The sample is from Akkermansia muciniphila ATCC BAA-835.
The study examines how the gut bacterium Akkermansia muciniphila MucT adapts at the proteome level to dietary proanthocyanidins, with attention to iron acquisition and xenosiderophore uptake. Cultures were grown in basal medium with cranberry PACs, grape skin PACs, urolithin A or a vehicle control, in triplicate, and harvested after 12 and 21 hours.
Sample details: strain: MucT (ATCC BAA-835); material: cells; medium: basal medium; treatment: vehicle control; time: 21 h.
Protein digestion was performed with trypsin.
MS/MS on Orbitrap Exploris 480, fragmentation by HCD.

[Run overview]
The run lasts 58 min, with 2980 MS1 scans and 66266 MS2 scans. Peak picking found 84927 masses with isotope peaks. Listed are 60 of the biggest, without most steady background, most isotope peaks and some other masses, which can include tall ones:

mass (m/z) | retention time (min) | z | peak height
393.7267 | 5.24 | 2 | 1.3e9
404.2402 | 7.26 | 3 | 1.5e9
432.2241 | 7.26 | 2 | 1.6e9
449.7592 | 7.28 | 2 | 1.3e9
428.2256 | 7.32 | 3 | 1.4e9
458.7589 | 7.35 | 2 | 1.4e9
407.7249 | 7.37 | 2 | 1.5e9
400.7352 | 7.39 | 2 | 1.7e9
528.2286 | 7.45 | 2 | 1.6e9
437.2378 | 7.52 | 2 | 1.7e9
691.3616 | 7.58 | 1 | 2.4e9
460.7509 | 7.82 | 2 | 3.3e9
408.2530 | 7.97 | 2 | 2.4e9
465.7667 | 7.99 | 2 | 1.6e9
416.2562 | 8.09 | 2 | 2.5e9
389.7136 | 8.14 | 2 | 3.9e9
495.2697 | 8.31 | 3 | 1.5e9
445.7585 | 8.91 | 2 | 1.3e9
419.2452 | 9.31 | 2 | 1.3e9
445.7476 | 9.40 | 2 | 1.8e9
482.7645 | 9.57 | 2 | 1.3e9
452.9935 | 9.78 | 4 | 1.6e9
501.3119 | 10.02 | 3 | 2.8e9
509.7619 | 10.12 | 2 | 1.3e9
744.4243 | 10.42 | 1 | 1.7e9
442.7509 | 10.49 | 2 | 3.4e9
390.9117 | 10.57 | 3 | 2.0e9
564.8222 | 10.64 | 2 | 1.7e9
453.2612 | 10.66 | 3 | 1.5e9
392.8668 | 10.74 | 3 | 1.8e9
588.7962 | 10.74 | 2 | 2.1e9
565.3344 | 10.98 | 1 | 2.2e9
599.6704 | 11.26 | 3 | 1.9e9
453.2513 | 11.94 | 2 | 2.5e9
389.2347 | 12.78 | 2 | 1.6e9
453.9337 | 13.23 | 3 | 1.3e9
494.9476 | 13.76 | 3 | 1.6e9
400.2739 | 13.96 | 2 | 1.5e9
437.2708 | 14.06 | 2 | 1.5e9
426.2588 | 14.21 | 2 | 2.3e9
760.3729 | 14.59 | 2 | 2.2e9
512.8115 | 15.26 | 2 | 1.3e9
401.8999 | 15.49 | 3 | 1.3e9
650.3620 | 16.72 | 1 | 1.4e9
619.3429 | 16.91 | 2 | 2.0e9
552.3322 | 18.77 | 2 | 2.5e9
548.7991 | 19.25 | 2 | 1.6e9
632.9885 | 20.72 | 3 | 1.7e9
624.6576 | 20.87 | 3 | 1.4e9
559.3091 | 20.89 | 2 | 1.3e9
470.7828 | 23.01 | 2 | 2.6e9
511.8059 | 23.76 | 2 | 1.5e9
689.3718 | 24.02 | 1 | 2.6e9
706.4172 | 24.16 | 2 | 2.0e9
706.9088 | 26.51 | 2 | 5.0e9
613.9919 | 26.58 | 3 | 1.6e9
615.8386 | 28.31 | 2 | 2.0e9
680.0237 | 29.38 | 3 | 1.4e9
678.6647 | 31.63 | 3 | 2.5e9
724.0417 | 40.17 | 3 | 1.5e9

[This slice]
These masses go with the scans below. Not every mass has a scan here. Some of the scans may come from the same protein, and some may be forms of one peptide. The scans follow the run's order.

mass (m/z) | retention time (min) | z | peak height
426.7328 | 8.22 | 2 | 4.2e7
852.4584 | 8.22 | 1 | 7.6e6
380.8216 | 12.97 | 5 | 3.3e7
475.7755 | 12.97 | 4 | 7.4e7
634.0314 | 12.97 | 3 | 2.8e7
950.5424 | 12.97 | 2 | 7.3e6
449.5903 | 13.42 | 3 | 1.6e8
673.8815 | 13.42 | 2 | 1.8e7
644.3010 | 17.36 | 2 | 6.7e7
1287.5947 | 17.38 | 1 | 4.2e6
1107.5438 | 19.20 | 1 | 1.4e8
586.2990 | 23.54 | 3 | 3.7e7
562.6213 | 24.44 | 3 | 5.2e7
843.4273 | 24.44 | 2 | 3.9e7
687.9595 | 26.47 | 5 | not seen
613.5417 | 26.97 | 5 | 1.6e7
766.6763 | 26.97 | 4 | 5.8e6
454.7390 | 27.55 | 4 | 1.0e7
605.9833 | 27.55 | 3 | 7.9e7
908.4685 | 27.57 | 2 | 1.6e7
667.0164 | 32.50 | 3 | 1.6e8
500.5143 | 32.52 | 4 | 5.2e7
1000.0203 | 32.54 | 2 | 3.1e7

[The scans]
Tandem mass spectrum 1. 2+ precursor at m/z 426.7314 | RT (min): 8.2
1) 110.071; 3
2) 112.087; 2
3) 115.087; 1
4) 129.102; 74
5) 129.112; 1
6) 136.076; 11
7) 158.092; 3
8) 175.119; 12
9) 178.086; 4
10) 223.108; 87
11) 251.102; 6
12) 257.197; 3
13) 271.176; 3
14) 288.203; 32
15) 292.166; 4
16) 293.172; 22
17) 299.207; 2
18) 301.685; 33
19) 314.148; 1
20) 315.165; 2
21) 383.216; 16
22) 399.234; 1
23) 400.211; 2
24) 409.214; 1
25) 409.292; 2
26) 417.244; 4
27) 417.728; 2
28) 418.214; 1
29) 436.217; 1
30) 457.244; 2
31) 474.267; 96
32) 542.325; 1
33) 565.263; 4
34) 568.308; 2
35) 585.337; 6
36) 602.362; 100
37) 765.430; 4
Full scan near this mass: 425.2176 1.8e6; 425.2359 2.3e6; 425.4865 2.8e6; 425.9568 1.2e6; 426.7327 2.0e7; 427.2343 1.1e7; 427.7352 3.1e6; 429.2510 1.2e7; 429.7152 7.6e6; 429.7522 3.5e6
Potential peptides:
1. SYKGEIR - 99%
Ion assignments:
m/z 112.087: imm(R-NH3)
m/z 129.112: imm(R)
m/z 136.076: imm(Y)
m/z 158.092: y1-NH3
m/z 175.119: y1
m/z 223.108: a2
m/z 251.102: b2
m/z 271.176: y2-NH3
m/z 288.203: y2
m/z 292.166: int YK
m/z 293.172: y5-NH3++
m/z 301.685: y5++
m/z 315.165: int KGE
m/z 383.216: y6++
m/z 399.234: y3-H2O
m/z 417.244: y3
m/z 417.728: p-H2O++
m/z 418.214: p-NH3++
m/z 436.217: b4
m/z 457.244: y4-NH3
m/z 474.267: y4
m/z 565.263: b5
m/z 585.337: y5-NH3
m/z 602.362: y5
m/z 765.430: y6

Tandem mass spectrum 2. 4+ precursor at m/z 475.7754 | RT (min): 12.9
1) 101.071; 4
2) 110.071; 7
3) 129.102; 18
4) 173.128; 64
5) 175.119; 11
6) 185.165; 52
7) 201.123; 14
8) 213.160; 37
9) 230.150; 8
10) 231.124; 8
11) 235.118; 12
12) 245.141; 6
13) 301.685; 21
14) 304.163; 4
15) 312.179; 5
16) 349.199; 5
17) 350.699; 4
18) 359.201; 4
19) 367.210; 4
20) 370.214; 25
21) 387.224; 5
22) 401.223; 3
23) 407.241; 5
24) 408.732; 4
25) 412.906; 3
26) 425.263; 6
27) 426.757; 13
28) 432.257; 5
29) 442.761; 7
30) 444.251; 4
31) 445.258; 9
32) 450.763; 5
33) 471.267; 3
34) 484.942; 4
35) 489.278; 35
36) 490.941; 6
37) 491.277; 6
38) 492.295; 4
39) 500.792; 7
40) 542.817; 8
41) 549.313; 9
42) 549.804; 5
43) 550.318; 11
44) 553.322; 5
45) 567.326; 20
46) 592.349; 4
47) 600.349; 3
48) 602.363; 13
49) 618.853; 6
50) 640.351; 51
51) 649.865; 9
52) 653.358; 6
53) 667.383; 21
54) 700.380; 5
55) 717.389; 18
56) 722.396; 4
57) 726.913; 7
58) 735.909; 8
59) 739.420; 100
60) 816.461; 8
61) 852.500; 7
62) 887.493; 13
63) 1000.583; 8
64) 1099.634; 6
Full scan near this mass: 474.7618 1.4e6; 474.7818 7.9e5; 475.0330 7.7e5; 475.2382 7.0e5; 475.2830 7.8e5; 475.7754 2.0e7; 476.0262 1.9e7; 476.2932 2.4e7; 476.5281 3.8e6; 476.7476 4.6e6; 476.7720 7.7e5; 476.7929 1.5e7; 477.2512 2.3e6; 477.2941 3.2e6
Potential peptides:
1. TVTKHPHVLAVDLGKER - 99%
Ion assignments:
m/z 110.071: imm(H)
m/z 173.128: a2
m/z 175.119: y1
m/z 185.165: int VL-CO
m/z 201.123: b2
m/z 213.160: int VL
m/z 230.150: int TK
m/z 235.118: int HP
m/z 245.141: y4++
m/z 301.685: y5++
m/z 304.163: y2
m/z 349.199: int TKH-H2O
m/z 359.201: y6++
m/z 367.210: int TKH
m/z 401.223: b7++
m/z 408.732: y7++
m/z 412.906: y11+++
m/z 432.257: y3
m/z 444.251: y8++
m/z 445.258: y12+++
m/z 450.763: b8++
m/z 471.267: b13+++
m/z 489.278: y4
m/z 490.941: y13+++
m/z 491.277: y13+++ isotope
m/z 500.792: y9++
m/z 542.817: b10++
m/z 549.313: b5-H2O
m/z 567.326: b5
m/z 592.349: b11++
m/z 600.349: y16+++
m/z 602.363: y5
m/z 618.853: y11++
m/z 649.865: b12++
m/z 667.383: y12++
m/z 717.389: y6
m/z 726.913: y13-H2O++
m/z 735.909: y13++
m/z 816.461: y7
m/z 887.493: y8
m/z 1000.583: y9
m/z 1099.634: y10

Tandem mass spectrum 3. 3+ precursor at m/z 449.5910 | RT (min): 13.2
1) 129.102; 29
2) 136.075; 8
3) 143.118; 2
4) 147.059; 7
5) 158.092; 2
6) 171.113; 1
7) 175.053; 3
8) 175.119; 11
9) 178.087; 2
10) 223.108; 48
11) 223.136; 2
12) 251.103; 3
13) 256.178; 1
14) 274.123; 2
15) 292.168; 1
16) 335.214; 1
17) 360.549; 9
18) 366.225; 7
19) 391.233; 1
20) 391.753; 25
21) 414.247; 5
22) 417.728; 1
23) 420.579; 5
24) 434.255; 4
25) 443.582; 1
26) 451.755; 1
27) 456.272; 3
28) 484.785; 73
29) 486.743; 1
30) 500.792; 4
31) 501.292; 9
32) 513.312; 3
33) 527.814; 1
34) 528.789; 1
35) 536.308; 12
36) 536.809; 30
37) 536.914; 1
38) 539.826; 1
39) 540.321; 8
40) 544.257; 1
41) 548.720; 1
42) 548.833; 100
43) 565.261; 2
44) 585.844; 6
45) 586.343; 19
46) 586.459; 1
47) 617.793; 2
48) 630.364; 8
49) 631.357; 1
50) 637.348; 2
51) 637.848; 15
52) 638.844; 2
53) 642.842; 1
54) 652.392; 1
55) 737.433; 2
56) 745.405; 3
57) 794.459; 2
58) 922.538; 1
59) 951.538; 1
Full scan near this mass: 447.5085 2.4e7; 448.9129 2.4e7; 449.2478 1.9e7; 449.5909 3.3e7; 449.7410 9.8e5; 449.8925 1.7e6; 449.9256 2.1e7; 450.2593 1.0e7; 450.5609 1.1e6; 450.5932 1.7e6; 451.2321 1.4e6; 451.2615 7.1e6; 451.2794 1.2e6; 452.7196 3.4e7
Against scan 1, the neutral mass is about 494.30 Da heavier. The peaks in common include that scan's b2, b5 and y1. Moved by the same mass, divided by the ion's charge: that scan's y5++ to 548.833 (y10++ here), y6++ to 630.364 (y11++ here).
Potential peptides:
1. SYKGEIRVPAAR - 99%
Ion assignments:
m/z 136.075: imm(Y)
m/z 158.092: y1-NH3
m/z 175.119: y1
m/z 223.108: a2
m/z 251.103: b2
m/z 256.178: int RV
m/z 292.168: int YK
m/z 335.214: y6++
m/z 366.225: y10+++
m/z 391.753: y7++
m/z 414.247: y4
m/z 417.728: b7++
m/z 420.579: y11+++
m/z 443.582: p-H2O+++
m/z 456.272: y8++
m/z 484.785: y9++
m/z 513.312: y5
m/z 539.826: y10-H2O++
m/z 540.321: y10-NH3++
m/z 548.833: y10++
m/z 565.261: b5
m/z 630.364: y11++
m/z 652.392: y6-NH3
m/z 951.538: y9-NH3

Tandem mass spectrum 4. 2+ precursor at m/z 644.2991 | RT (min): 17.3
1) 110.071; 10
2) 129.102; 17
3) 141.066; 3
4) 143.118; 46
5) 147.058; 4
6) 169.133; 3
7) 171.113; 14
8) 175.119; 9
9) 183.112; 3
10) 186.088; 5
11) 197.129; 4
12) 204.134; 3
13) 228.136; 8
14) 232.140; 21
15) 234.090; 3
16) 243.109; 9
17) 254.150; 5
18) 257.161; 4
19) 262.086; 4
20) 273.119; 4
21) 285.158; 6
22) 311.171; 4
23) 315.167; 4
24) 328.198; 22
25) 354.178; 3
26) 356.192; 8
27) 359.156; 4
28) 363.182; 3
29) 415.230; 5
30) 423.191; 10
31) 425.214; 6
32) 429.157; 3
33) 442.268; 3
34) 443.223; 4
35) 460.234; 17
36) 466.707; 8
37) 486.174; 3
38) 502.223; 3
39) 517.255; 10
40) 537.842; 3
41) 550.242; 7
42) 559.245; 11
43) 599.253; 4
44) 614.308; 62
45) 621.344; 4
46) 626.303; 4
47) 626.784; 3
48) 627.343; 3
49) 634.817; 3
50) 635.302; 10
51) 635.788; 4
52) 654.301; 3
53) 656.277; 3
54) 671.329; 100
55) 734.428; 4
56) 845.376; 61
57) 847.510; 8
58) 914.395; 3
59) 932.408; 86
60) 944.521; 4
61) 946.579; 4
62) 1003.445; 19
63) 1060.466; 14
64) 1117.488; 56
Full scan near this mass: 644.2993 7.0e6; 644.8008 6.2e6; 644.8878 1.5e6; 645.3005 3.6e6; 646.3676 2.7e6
Potential peptides:
1. GLGGASC(pam)GPGPMGR - 90%
Ion assignments:
m/z 143.118: a2
m/z 171.113: b2
m/z 175.119: y1
m/z 186.088: int GGA
m/z 228.136: b3
m/z 232.140: y2
m/z 234.090: int SC(pam)-CO
m/z 257.161: a4
m/z 262.086: int SC(pam)
m/z 273.119: int GGAS
m/z 285.158: b4
m/z 328.198: a5
m/z 356.192: b5
m/z 363.182: y3
m/z 415.230: a6
m/z 423.191: y8++
m/z 425.214: b6-H2O
m/z 443.223: b6
m/z 460.234: y4
m/z 466.707: y9++
m/z 502.223: y10++
m/z 517.255: y5
m/z 550.242: y12-H2O++
m/z 559.245: y12++
m/z 614.308: y6
m/z 635.788: p-NH3++
m/z 654.301: y7-NH3
m/z 656.277: b8-H2O
m/z 671.329: y7
m/z 845.376: y8
m/z 914.395: y9-H2O
m/z 932.408: y9
m/z 1003.445: y10
m/z 1060.466: y11
m/z 1117.488: y12

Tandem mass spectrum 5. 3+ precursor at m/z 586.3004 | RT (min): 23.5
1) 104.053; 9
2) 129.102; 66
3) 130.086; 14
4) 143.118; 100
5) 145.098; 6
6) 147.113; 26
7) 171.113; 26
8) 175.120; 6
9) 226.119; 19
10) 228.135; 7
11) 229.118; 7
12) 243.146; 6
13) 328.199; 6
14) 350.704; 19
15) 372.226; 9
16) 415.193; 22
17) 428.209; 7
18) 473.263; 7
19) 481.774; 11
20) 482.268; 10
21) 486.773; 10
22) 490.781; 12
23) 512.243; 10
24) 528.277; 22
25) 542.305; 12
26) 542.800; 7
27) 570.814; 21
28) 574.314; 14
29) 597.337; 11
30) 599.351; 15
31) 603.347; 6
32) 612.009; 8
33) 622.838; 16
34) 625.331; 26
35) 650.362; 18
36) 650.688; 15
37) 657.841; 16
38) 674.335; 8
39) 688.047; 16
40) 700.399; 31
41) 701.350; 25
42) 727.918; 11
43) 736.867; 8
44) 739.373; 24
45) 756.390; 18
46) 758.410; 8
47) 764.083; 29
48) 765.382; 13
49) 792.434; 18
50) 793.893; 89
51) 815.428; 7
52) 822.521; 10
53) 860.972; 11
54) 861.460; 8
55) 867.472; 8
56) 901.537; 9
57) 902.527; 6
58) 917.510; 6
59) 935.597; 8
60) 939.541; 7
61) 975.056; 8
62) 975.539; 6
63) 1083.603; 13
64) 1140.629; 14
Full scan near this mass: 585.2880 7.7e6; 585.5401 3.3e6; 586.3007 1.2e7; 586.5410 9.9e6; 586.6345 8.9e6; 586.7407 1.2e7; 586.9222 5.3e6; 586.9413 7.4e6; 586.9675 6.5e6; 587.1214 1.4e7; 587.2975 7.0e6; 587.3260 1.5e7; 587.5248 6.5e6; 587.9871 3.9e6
Potential peptides:
1. GLGGASC(pam)GPGPMGRDIIK - 40%
2. none of these - 60%
Ion assignments:
m/z 104.053: imm(M)
m/z 129.102: y1-H2O
m/z 130.086: y1-NH3
m/z 143.118: a2
m/z 147.113: y1
m/z 171.113: b2
m/z 228.135: b3
m/z 542.305: y10++
m/z 570.814: y11++
m/z 657.841: y12++
m/z 701.350: y13++
m/z 736.867: y14++
m/z 756.390: y15-H2O++
m/z 765.382: y15++
m/z 793.893: y16++
m/z 1083.603: y10
m/z 1140.629: y11

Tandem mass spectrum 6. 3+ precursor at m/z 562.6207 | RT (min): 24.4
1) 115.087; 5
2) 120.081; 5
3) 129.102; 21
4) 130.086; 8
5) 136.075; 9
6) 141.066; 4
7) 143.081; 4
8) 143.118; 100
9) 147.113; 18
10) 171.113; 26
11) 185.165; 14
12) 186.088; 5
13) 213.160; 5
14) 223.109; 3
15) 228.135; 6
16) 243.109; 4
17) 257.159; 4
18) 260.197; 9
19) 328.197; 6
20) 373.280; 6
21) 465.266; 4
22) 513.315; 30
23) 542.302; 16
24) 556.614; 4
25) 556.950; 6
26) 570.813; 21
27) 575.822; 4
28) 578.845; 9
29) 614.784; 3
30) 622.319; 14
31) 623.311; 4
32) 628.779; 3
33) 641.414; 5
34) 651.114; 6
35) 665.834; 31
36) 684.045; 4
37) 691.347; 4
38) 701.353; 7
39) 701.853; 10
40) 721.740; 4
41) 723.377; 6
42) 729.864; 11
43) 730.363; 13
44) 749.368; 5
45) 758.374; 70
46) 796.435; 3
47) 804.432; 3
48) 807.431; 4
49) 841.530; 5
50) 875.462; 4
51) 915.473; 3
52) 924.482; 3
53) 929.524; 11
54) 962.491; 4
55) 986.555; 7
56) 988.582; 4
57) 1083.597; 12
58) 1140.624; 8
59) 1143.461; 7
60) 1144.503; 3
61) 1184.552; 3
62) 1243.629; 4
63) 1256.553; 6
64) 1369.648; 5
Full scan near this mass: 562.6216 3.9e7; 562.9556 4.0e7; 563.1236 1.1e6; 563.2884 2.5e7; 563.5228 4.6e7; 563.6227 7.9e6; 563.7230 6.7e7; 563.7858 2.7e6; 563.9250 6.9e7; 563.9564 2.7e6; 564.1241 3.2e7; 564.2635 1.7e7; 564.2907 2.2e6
Compared with scan 4, the neutral mass is about 398.26 Da heavier. Recurring here: scan 4's b2 and b3. Moved by the same mass, divided by the ion's charge: that scan's y8 to 1243.629 (y12 here), y8++ to 622.319 (y12++ here), y9++ to 665.834 (y13++ here), y10++ to 701.353 (y14++ here), y12++ to 758.374 (y16++ here).
Potential peptides:
1. GLGGASCGPGPMGRDIIK - 99%
Ion assignments:
m/z 129.102: y1-H2O
m/z 130.086: y1-NH3
m/z 143.118: a2
m/z 147.113: y1
m/z 171.113: b2
m/z 186.088: int GGA
m/z 228.135: b3
m/z 260.197: y2
m/z 373.280: y3
m/z 465.266: y8++
m/z 542.302: y10++
m/z 556.614: p-H2O+++
m/z 556.950: p-NH3+++
m/z 570.813: y11++
m/z 622.319: y12++
m/z 665.834: y13++
m/z 701.353: y14++
m/z 701.853: y14++ isotope
m/z 729.864: y15++
m/z 730.363: y15++ isotope
m/z 749.368: y16-H2O++
m/z 758.374: y16++
m/z 929.524: y8
m/z 1083.597: y10
m/z 1140.624: y11
m/z 1243.629: y12
Probable second peptide in the scan: YSALIQGMDK (2+), giving y6 691.347, y7 804.432, y8 875.462, y9 962.491

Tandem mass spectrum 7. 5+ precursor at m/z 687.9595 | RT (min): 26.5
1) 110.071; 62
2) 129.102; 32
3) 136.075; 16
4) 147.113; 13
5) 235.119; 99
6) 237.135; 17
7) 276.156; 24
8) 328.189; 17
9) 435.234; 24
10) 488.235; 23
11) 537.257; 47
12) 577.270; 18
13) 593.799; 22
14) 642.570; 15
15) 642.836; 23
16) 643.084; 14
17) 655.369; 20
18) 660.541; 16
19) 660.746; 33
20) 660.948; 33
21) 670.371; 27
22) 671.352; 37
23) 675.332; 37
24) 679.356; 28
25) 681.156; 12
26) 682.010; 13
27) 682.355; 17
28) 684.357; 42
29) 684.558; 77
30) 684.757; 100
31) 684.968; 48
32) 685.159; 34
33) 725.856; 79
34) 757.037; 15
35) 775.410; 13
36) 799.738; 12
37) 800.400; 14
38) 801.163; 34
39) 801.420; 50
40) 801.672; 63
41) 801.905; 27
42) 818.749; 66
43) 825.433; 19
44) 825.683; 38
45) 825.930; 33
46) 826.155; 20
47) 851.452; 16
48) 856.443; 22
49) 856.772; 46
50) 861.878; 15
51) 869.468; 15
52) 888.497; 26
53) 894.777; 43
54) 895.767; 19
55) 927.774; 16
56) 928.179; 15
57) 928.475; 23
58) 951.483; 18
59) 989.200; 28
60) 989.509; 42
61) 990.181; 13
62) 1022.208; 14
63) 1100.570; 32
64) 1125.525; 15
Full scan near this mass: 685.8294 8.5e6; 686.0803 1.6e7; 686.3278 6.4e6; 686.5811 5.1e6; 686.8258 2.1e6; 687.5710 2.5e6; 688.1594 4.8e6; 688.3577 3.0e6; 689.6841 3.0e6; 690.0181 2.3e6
Potential peptides:
1. HPHVLAVDLGKEREFSGITYLPRQDGSSNGR - 90%
Ion assignments:
m/z 110.071: imm(H)
m/z 136.075: imm(Y)
m/z 235.119: b2
m/z 237.135: int HV
m/z 328.189: b6++
m/z 435.234: b8++
m/z 537.257: y10++
m/z 577.270: y6
m/z 593.799: y11++
m/z 655.369: b6
m/z 660.541: y30^5
m/z 660.746: y30^5 isotope
m/z 660.948: y30^5 2nd isotope
m/z 675.332: y12++
m/z 684.357: p-H2O^5
m/z 684.558: p-NH3^5
m/z 684.757: p-NH3^5 isotope
m/z 725.856: y13++
m/z 757.037: y20+++
m/z 799.738: y21+++
m/z 801.905: y15-H2O++
m/z 818.749: y22+++
m/z 851.452: b8-H2O
m/z 856.443: y23+++
m/z 856.772: y23+++ isotope
m/z 869.468: b8
m/z 894.777: y24+++
m/z 928.475: b17-NH3++
m/z 951.483: y26+++
m/z 1022.208: y28+++

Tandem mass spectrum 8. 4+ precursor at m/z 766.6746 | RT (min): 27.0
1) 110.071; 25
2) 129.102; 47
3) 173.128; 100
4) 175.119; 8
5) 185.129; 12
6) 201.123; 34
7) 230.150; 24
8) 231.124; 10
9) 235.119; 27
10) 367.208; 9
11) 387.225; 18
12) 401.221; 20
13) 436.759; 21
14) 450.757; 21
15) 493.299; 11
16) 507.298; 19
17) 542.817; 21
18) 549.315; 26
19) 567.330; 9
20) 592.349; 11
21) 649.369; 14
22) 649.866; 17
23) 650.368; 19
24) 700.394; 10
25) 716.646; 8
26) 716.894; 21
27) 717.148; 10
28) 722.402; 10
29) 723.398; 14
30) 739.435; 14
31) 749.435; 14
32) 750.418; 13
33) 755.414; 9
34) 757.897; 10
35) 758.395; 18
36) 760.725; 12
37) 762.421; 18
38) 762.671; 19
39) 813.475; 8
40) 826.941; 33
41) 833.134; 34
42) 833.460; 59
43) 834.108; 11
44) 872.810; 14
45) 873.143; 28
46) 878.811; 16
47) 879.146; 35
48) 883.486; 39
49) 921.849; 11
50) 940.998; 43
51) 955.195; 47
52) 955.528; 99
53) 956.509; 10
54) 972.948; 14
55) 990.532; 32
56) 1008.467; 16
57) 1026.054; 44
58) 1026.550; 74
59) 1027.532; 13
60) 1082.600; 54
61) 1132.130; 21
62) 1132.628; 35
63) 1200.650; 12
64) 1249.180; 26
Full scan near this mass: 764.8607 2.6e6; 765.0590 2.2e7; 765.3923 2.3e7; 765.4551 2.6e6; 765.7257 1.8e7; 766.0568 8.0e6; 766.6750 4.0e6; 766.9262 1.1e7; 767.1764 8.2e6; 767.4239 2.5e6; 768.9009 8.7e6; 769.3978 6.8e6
Compared with scan 2, this peptide measures about 1163.60 Da heavier. Shared peaks include that scan's b2, b5, b7++, b8++, b10++, b11++, b12++ and y1. Shifted by that mass, divided by the ion's charge: that scan's y4++ to 826.941 (y14++ here), y5++ to 883.486 (y15++ here), y6++ to 940.998 (y16++ here), y7++ to 990.532 (y17++ here), y8++ to 1026.054 (y18++ here).
Potential peptides:
1. TVTKHPHVLAVDLGKEREFSGITYLPR - 99%
Ion assignments:
m/z 110.071: imm(H)
m/z 173.128: a2
m/z 175.119: y1
m/z 185.129: int LA
m/z 201.123: b2
m/z 230.150: int TK
m/z 235.119: int HP
m/z 367.208: int TKH
m/z 401.221: b7++
m/z 450.757: b8++
m/z 507.298: b9++
m/z 542.817: b10++
m/z 549.315: b5-H2O
m/z 567.330: b5
m/z 592.349: b11++
m/z 649.369: y5
m/z 649.866: b12++
m/z 650.368: b12++ isotope
m/z 716.646: y25++++
m/z 716.894: y25++++ isotope
m/z 717.148: y25++++ 2nd isotope
m/z 762.421: p-NH3++++
m/z 762.671: p-NH3++++ isotope
m/z 826.941: y14++
m/z 833.134: y22+++
m/z 878.811: y23+++
m/z 879.146: y23+++ isotope
m/z 883.486: y15++
m/z 940.998: y16++
m/z 955.195: y25+++
m/z 955.528: y25+++ isotope
m/z 990.532: y17++
m/z 1026.054: y18++
m/z 1026.550: y18++ isotope
m/z 1082.600: y19++
m/z 1132.130: y20++
m/z 1132.628: y20++ isotope
m/z 1200.650: y21++
m/z 1249.180: y22++

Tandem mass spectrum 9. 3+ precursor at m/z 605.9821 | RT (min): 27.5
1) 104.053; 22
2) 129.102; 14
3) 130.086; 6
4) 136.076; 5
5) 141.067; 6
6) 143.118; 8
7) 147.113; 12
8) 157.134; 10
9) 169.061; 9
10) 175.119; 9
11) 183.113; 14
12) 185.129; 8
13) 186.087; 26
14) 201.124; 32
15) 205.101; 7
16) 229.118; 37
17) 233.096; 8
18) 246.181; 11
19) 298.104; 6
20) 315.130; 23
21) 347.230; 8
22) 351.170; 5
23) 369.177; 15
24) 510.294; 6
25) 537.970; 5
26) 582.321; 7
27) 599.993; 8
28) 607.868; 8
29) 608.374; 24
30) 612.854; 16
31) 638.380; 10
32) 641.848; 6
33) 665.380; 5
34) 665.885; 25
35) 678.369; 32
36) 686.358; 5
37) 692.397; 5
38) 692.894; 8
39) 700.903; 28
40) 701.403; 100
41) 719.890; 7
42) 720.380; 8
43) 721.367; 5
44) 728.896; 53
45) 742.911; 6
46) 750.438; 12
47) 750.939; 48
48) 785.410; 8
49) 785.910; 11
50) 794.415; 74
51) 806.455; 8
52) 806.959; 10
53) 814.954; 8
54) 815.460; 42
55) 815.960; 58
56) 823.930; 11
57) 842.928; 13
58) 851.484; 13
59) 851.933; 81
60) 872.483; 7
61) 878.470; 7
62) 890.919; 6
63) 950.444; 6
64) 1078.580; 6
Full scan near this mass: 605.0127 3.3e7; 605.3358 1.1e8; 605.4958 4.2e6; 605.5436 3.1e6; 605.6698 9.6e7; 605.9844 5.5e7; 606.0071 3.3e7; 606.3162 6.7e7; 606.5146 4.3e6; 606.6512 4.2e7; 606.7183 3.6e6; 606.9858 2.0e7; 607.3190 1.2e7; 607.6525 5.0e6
Potential peptides:
1. LDMTMLTRTDKYTVK - 99%
Ion assignments:
m/z 104.053: imm(M)
m/z 129.102: y1-H2O
m/z 130.086: y1-NH3
m/z 136.076: imm(Y)
m/z 147.113: y1
m/z 201.124: a2
m/z 205.101: int MT-CO
m/z 229.118: b2
m/z 233.096: int MT
m/z 246.181: y2
m/z 347.230: y3
m/z 510.294: y4
m/z 612.854: y10++
m/z 638.380: y5
m/z 678.369: y11++
m/z 719.890: y12-H2O++
m/z 720.380: y12-NH3++
m/z 728.896: y12++
m/z 785.410: y13-H2O++
m/z 785.910: y13-NH3++
m/z 794.415: y13++
m/z 842.928: y14-H2O++
m/z 851.933: y14++

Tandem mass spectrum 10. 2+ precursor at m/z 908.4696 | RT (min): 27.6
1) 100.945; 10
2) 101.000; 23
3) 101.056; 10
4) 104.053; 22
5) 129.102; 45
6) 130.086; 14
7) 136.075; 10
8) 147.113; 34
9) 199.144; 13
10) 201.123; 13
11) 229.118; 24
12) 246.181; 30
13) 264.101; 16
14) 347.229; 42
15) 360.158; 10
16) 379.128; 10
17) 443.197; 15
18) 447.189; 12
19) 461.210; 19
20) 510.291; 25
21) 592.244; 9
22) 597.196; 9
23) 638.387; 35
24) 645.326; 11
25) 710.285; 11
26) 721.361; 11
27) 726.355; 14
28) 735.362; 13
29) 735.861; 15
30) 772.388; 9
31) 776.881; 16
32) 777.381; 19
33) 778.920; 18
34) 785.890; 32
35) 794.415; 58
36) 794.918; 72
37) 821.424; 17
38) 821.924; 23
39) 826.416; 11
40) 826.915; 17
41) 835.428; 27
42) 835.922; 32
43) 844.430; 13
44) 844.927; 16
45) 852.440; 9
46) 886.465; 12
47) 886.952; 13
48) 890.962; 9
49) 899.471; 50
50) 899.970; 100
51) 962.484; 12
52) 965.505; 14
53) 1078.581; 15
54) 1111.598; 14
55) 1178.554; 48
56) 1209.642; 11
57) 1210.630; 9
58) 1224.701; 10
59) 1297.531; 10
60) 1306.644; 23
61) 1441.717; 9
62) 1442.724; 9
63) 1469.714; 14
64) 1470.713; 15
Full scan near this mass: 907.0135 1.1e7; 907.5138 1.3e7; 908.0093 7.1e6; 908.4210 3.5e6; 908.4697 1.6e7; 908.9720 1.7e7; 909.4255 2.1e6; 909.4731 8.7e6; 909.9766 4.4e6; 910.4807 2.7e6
Same neutral mass as scan 9, in a different charge state and at about the same time. Shared peaks include that scan's b2, y1, y2, y3, y4, y5 and y13++.
Potential peptides:
1. LDMTMLTRTDKYTVK - 99%
Ion assignments:
m/z 104.053: imm(M)
m/z 129.102: y1-H2O
m/z 130.086: y1-NH3
m/z 136.075: imm(Y)
m/z 147.113: y1
m/z 201.123: a2
m/z 229.118: b2
m/z 246.181: y2
m/z 347.229: y3
m/z 360.158: b3
m/z 443.197: b4-H2O
m/z 461.210: b4
m/z 510.291: y4
m/z 592.244: b5
m/z 638.387: y5
m/z 726.355: b12-H2O++
m/z 735.362: b12++
m/z 735.861: b12++ isotope
m/z 776.881: b13-H2O++
m/z 777.381: b13-NH3++
m/z 785.890: b13++
m/z 794.415: y13++
m/z 794.918: y13++ isotope
m/z 826.416: b14-H2O++
m/z 826.915: b14-NH3++
m/z 835.428: b14++
m/z 835.922: b14++ isotope
m/z 899.471: p-H2O++
m/z 899.970: p-NH3++
m/z 962.484: b8
m/z 1111.598: y9
m/z 1178.554: b10
m/z 1224.701: y10
m/z 1306.644: b11
m/z 1441.717: a12
m/z 1442.724: a12 isotope
m/z 1469.714: b12
m/z 1470.713: b12 isotope

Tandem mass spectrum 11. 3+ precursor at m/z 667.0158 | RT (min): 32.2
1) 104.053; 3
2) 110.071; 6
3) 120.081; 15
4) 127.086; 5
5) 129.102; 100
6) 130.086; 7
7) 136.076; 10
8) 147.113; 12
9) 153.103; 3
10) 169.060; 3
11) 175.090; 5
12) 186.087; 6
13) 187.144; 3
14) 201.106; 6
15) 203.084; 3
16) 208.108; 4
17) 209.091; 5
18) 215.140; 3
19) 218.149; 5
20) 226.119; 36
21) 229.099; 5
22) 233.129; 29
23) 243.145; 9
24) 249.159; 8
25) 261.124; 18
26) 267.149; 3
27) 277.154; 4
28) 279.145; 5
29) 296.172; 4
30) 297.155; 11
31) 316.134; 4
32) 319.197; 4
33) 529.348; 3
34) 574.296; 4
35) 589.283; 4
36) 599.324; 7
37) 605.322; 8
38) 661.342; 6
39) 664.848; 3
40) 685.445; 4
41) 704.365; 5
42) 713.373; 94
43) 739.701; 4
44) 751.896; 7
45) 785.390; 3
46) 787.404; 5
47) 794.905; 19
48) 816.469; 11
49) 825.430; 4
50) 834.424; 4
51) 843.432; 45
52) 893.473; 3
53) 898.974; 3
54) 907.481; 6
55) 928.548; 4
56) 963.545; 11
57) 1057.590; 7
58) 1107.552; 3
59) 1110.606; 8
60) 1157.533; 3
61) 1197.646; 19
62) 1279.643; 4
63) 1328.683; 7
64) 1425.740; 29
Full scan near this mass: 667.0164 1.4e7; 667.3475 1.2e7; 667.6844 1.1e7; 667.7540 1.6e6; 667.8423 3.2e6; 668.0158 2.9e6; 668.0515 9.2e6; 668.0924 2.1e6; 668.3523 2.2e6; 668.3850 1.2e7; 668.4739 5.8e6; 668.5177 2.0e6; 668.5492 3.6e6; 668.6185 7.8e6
Potential peptides:
1. ANKPYPMSFFMRPITAK - 99%
Ion assignments:
m/z 104.053: imm(M)
m/z 120.081: imm(F)
m/z 129.102: y1-H2O
m/z 130.086: y1-NH3
m/z 136.076: imm(Y)
m/z 147.113: y1
m/z 169.060: b2-NH3
m/z 186.087: b2
m/z 187.144: int IT-CO
m/z 201.106: int PM-CO
m/z 215.140: int IT
m/z 218.149: y2
m/z 229.099: int PM
m/z 233.129: int PY-CO
m/z 243.145: int NK
m/z 261.124: int PY
m/z 296.172: b3-H2O
m/z 297.155: b3-NH3
m/z 316.134: int PMS
m/z 319.197: y3
m/z 574.296: b5
m/z 599.324: y10++
m/z 605.322: y15+++
m/z 661.342: p-NH3+++
m/z 664.848: y11++
m/z 704.365: y12-H2O++
m/z 713.373: y12++
m/z 794.905: y13++
m/z 816.469: y7
m/z 834.424: y14-H2O++
m/z 843.432: y14++
m/z 898.974: y15-NH3++
m/z 907.481: y15++
m/z 963.545: y8
m/z 1110.606: y9
m/z 1197.646: y10
m/z 1328.683: y11
m/z 1425.740: y12

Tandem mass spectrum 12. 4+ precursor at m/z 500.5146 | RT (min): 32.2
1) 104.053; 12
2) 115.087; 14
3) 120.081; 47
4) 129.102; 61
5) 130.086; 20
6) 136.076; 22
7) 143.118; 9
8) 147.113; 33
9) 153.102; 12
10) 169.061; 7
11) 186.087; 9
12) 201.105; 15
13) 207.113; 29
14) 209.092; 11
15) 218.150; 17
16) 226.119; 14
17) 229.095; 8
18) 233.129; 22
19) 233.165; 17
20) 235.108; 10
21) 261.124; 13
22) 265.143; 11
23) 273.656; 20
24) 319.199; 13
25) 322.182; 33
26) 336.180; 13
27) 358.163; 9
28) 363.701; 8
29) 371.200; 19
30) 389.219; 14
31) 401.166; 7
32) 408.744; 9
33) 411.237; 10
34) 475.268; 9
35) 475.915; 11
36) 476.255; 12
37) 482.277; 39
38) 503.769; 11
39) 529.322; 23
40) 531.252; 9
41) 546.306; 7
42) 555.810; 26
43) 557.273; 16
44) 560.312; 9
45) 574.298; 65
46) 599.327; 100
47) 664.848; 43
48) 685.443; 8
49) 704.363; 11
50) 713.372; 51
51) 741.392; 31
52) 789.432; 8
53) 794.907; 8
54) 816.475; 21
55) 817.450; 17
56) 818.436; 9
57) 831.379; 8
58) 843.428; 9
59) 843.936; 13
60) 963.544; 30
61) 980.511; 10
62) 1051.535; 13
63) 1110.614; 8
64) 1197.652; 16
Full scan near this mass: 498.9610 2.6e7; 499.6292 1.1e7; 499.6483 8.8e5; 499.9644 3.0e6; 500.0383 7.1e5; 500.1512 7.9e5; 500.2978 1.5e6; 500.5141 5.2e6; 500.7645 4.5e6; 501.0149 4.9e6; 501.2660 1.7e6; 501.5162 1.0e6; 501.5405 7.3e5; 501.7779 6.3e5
Same neutral mass as scan 11, at another charge and at about the same time. The peaks in common include scan 11's y8, y9, y10, y10++, y11++, y12++, y13++ and y14++.
Potential peptides:
1. ANKPYPMSFFMRPITAK - 99%
Ion assignments:
m/z 104.053: imm(M)
m/z 120.081: imm(F)
m/z 129.102: y1-H2O
m/z 130.086: y1-NH3
m/z 136.076: imm(Y)
m/z 147.113: y1
m/z 169.061: b2-NH3
m/z 186.087: b2
m/z 207.113: int SF-CO
m/z 218.150: y2
m/z 233.129: int PY-CO
m/z 235.108: int SF
m/z 261.124: int PY
m/z 319.199: y3
m/z 336.180: b6++
m/z 389.219: int KPY
m/z 408.744: y7++
m/z 411.237: b4
m/z 475.915: y12+++
m/z 482.277: y8++
m/z 546.306: a5
m/z 555.810: y9++
m/z 557.273: b5-NH3
m/z 574.298: b5
m/z 599.327: y10++
m/z 664.848: y11++
m/z 685.443: y6
m/z 704.363: y12-H2O++
m/z 713.372: y12++
m/z 794.907: y13++
m/z 816.475: y7
m/z 843.428: y14++
m/z 843.936: y14++ isotope
m/z 963.544: y8
m/z 1110.614: y9
m/z 1197.652: y10

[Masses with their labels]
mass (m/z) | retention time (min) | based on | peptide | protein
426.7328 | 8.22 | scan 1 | SYKGEIR | beta-galactosidase (B2UQC2)
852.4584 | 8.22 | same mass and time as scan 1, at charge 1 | SYKGEIR | beta-galactosidase (B2UQC2)
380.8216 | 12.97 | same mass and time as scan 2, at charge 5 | TVTKHPHVLAVDLGKER | beta-galactosidase (B2UQC2)
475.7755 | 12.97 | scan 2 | TVTKHPHVLAVDLGKER | beta-galactosidase (B2UQC2)
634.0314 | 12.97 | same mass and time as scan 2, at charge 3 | TVTKHPHVLAVDLGKER | beta-galactosidase (B2UQC2)
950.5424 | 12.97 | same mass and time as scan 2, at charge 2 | TVTKHPHVLAVDLGKER | beta-galactosidase (B2UQC2)
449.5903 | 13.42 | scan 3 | SYKGEIRVPAAR | beta-galactosidase (B2UQC2)
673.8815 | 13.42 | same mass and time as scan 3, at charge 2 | SYKGEIRVPAAR | beta-galactosidase (B2UQC2)
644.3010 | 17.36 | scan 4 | GLGGASC(pam)GPGPMGR | beta-galactosidase (B2UQC2)
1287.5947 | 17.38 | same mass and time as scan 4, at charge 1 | GLGGASC(pam)GPGPMGR | beta-galactosidase (B2UQC2)
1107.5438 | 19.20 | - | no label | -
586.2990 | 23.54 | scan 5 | GLGGASC(pam)GPGPMGRDIIK (only a guess) | beta-galactosidase (B2UQC2), if the peptide is right
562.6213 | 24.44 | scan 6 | GLGGASCGPGPMGRDIIK | beta-galactosidase (B2UQC2)
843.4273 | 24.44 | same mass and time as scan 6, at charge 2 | GLGGASCGPGPMGRDIIK | beta-galactosidase (B2UQC2)
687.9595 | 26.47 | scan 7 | HPHVLAVDLGKEREFSGITYLPRQDGSSNGR | beta-galactosidase (B2UQC2)
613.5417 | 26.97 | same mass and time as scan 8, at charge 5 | TVTKHPHVLAVDLGKEREFSGITYLPR | beta-galactosidase (B2UQC2)
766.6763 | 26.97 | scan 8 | TVTKHPHVLAVDLGKEREFSGITYLPR | beta-galactosidase (B2UQC2)
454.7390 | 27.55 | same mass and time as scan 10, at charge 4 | LDMTMLTRTDKYTVK | beta-galactosidase (B2UQC2)
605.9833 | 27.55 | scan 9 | LDMTMLTRTDKYTVK | beta-galactosidase (B2UQC2)
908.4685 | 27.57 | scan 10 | LDMTMLTRTDKYTVK | beta-galactosidase (B2UQC2)
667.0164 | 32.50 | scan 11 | ANKPYPMSFFMRPITAK | beta-galactosidase (B2UQC2)
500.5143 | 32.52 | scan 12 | ANKPYPMSFFMRPITAK | beta-galactosidase (B2UQC2)
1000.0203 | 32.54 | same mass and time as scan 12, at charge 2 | ANKPYPMSFFMRPITAK | beta-galactosidase (B2UQC2)

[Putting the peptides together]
- Scans 1, 2, 3, 4, 6, 7, 8, 9, 10, 11 and 12: 9 peptides of beta-galactosidase (Amuc_0824, B2UQC2). These scans cover residues 1069-1130 and 1161-1195 of its 1264 residues. Scan 5 may belong here too.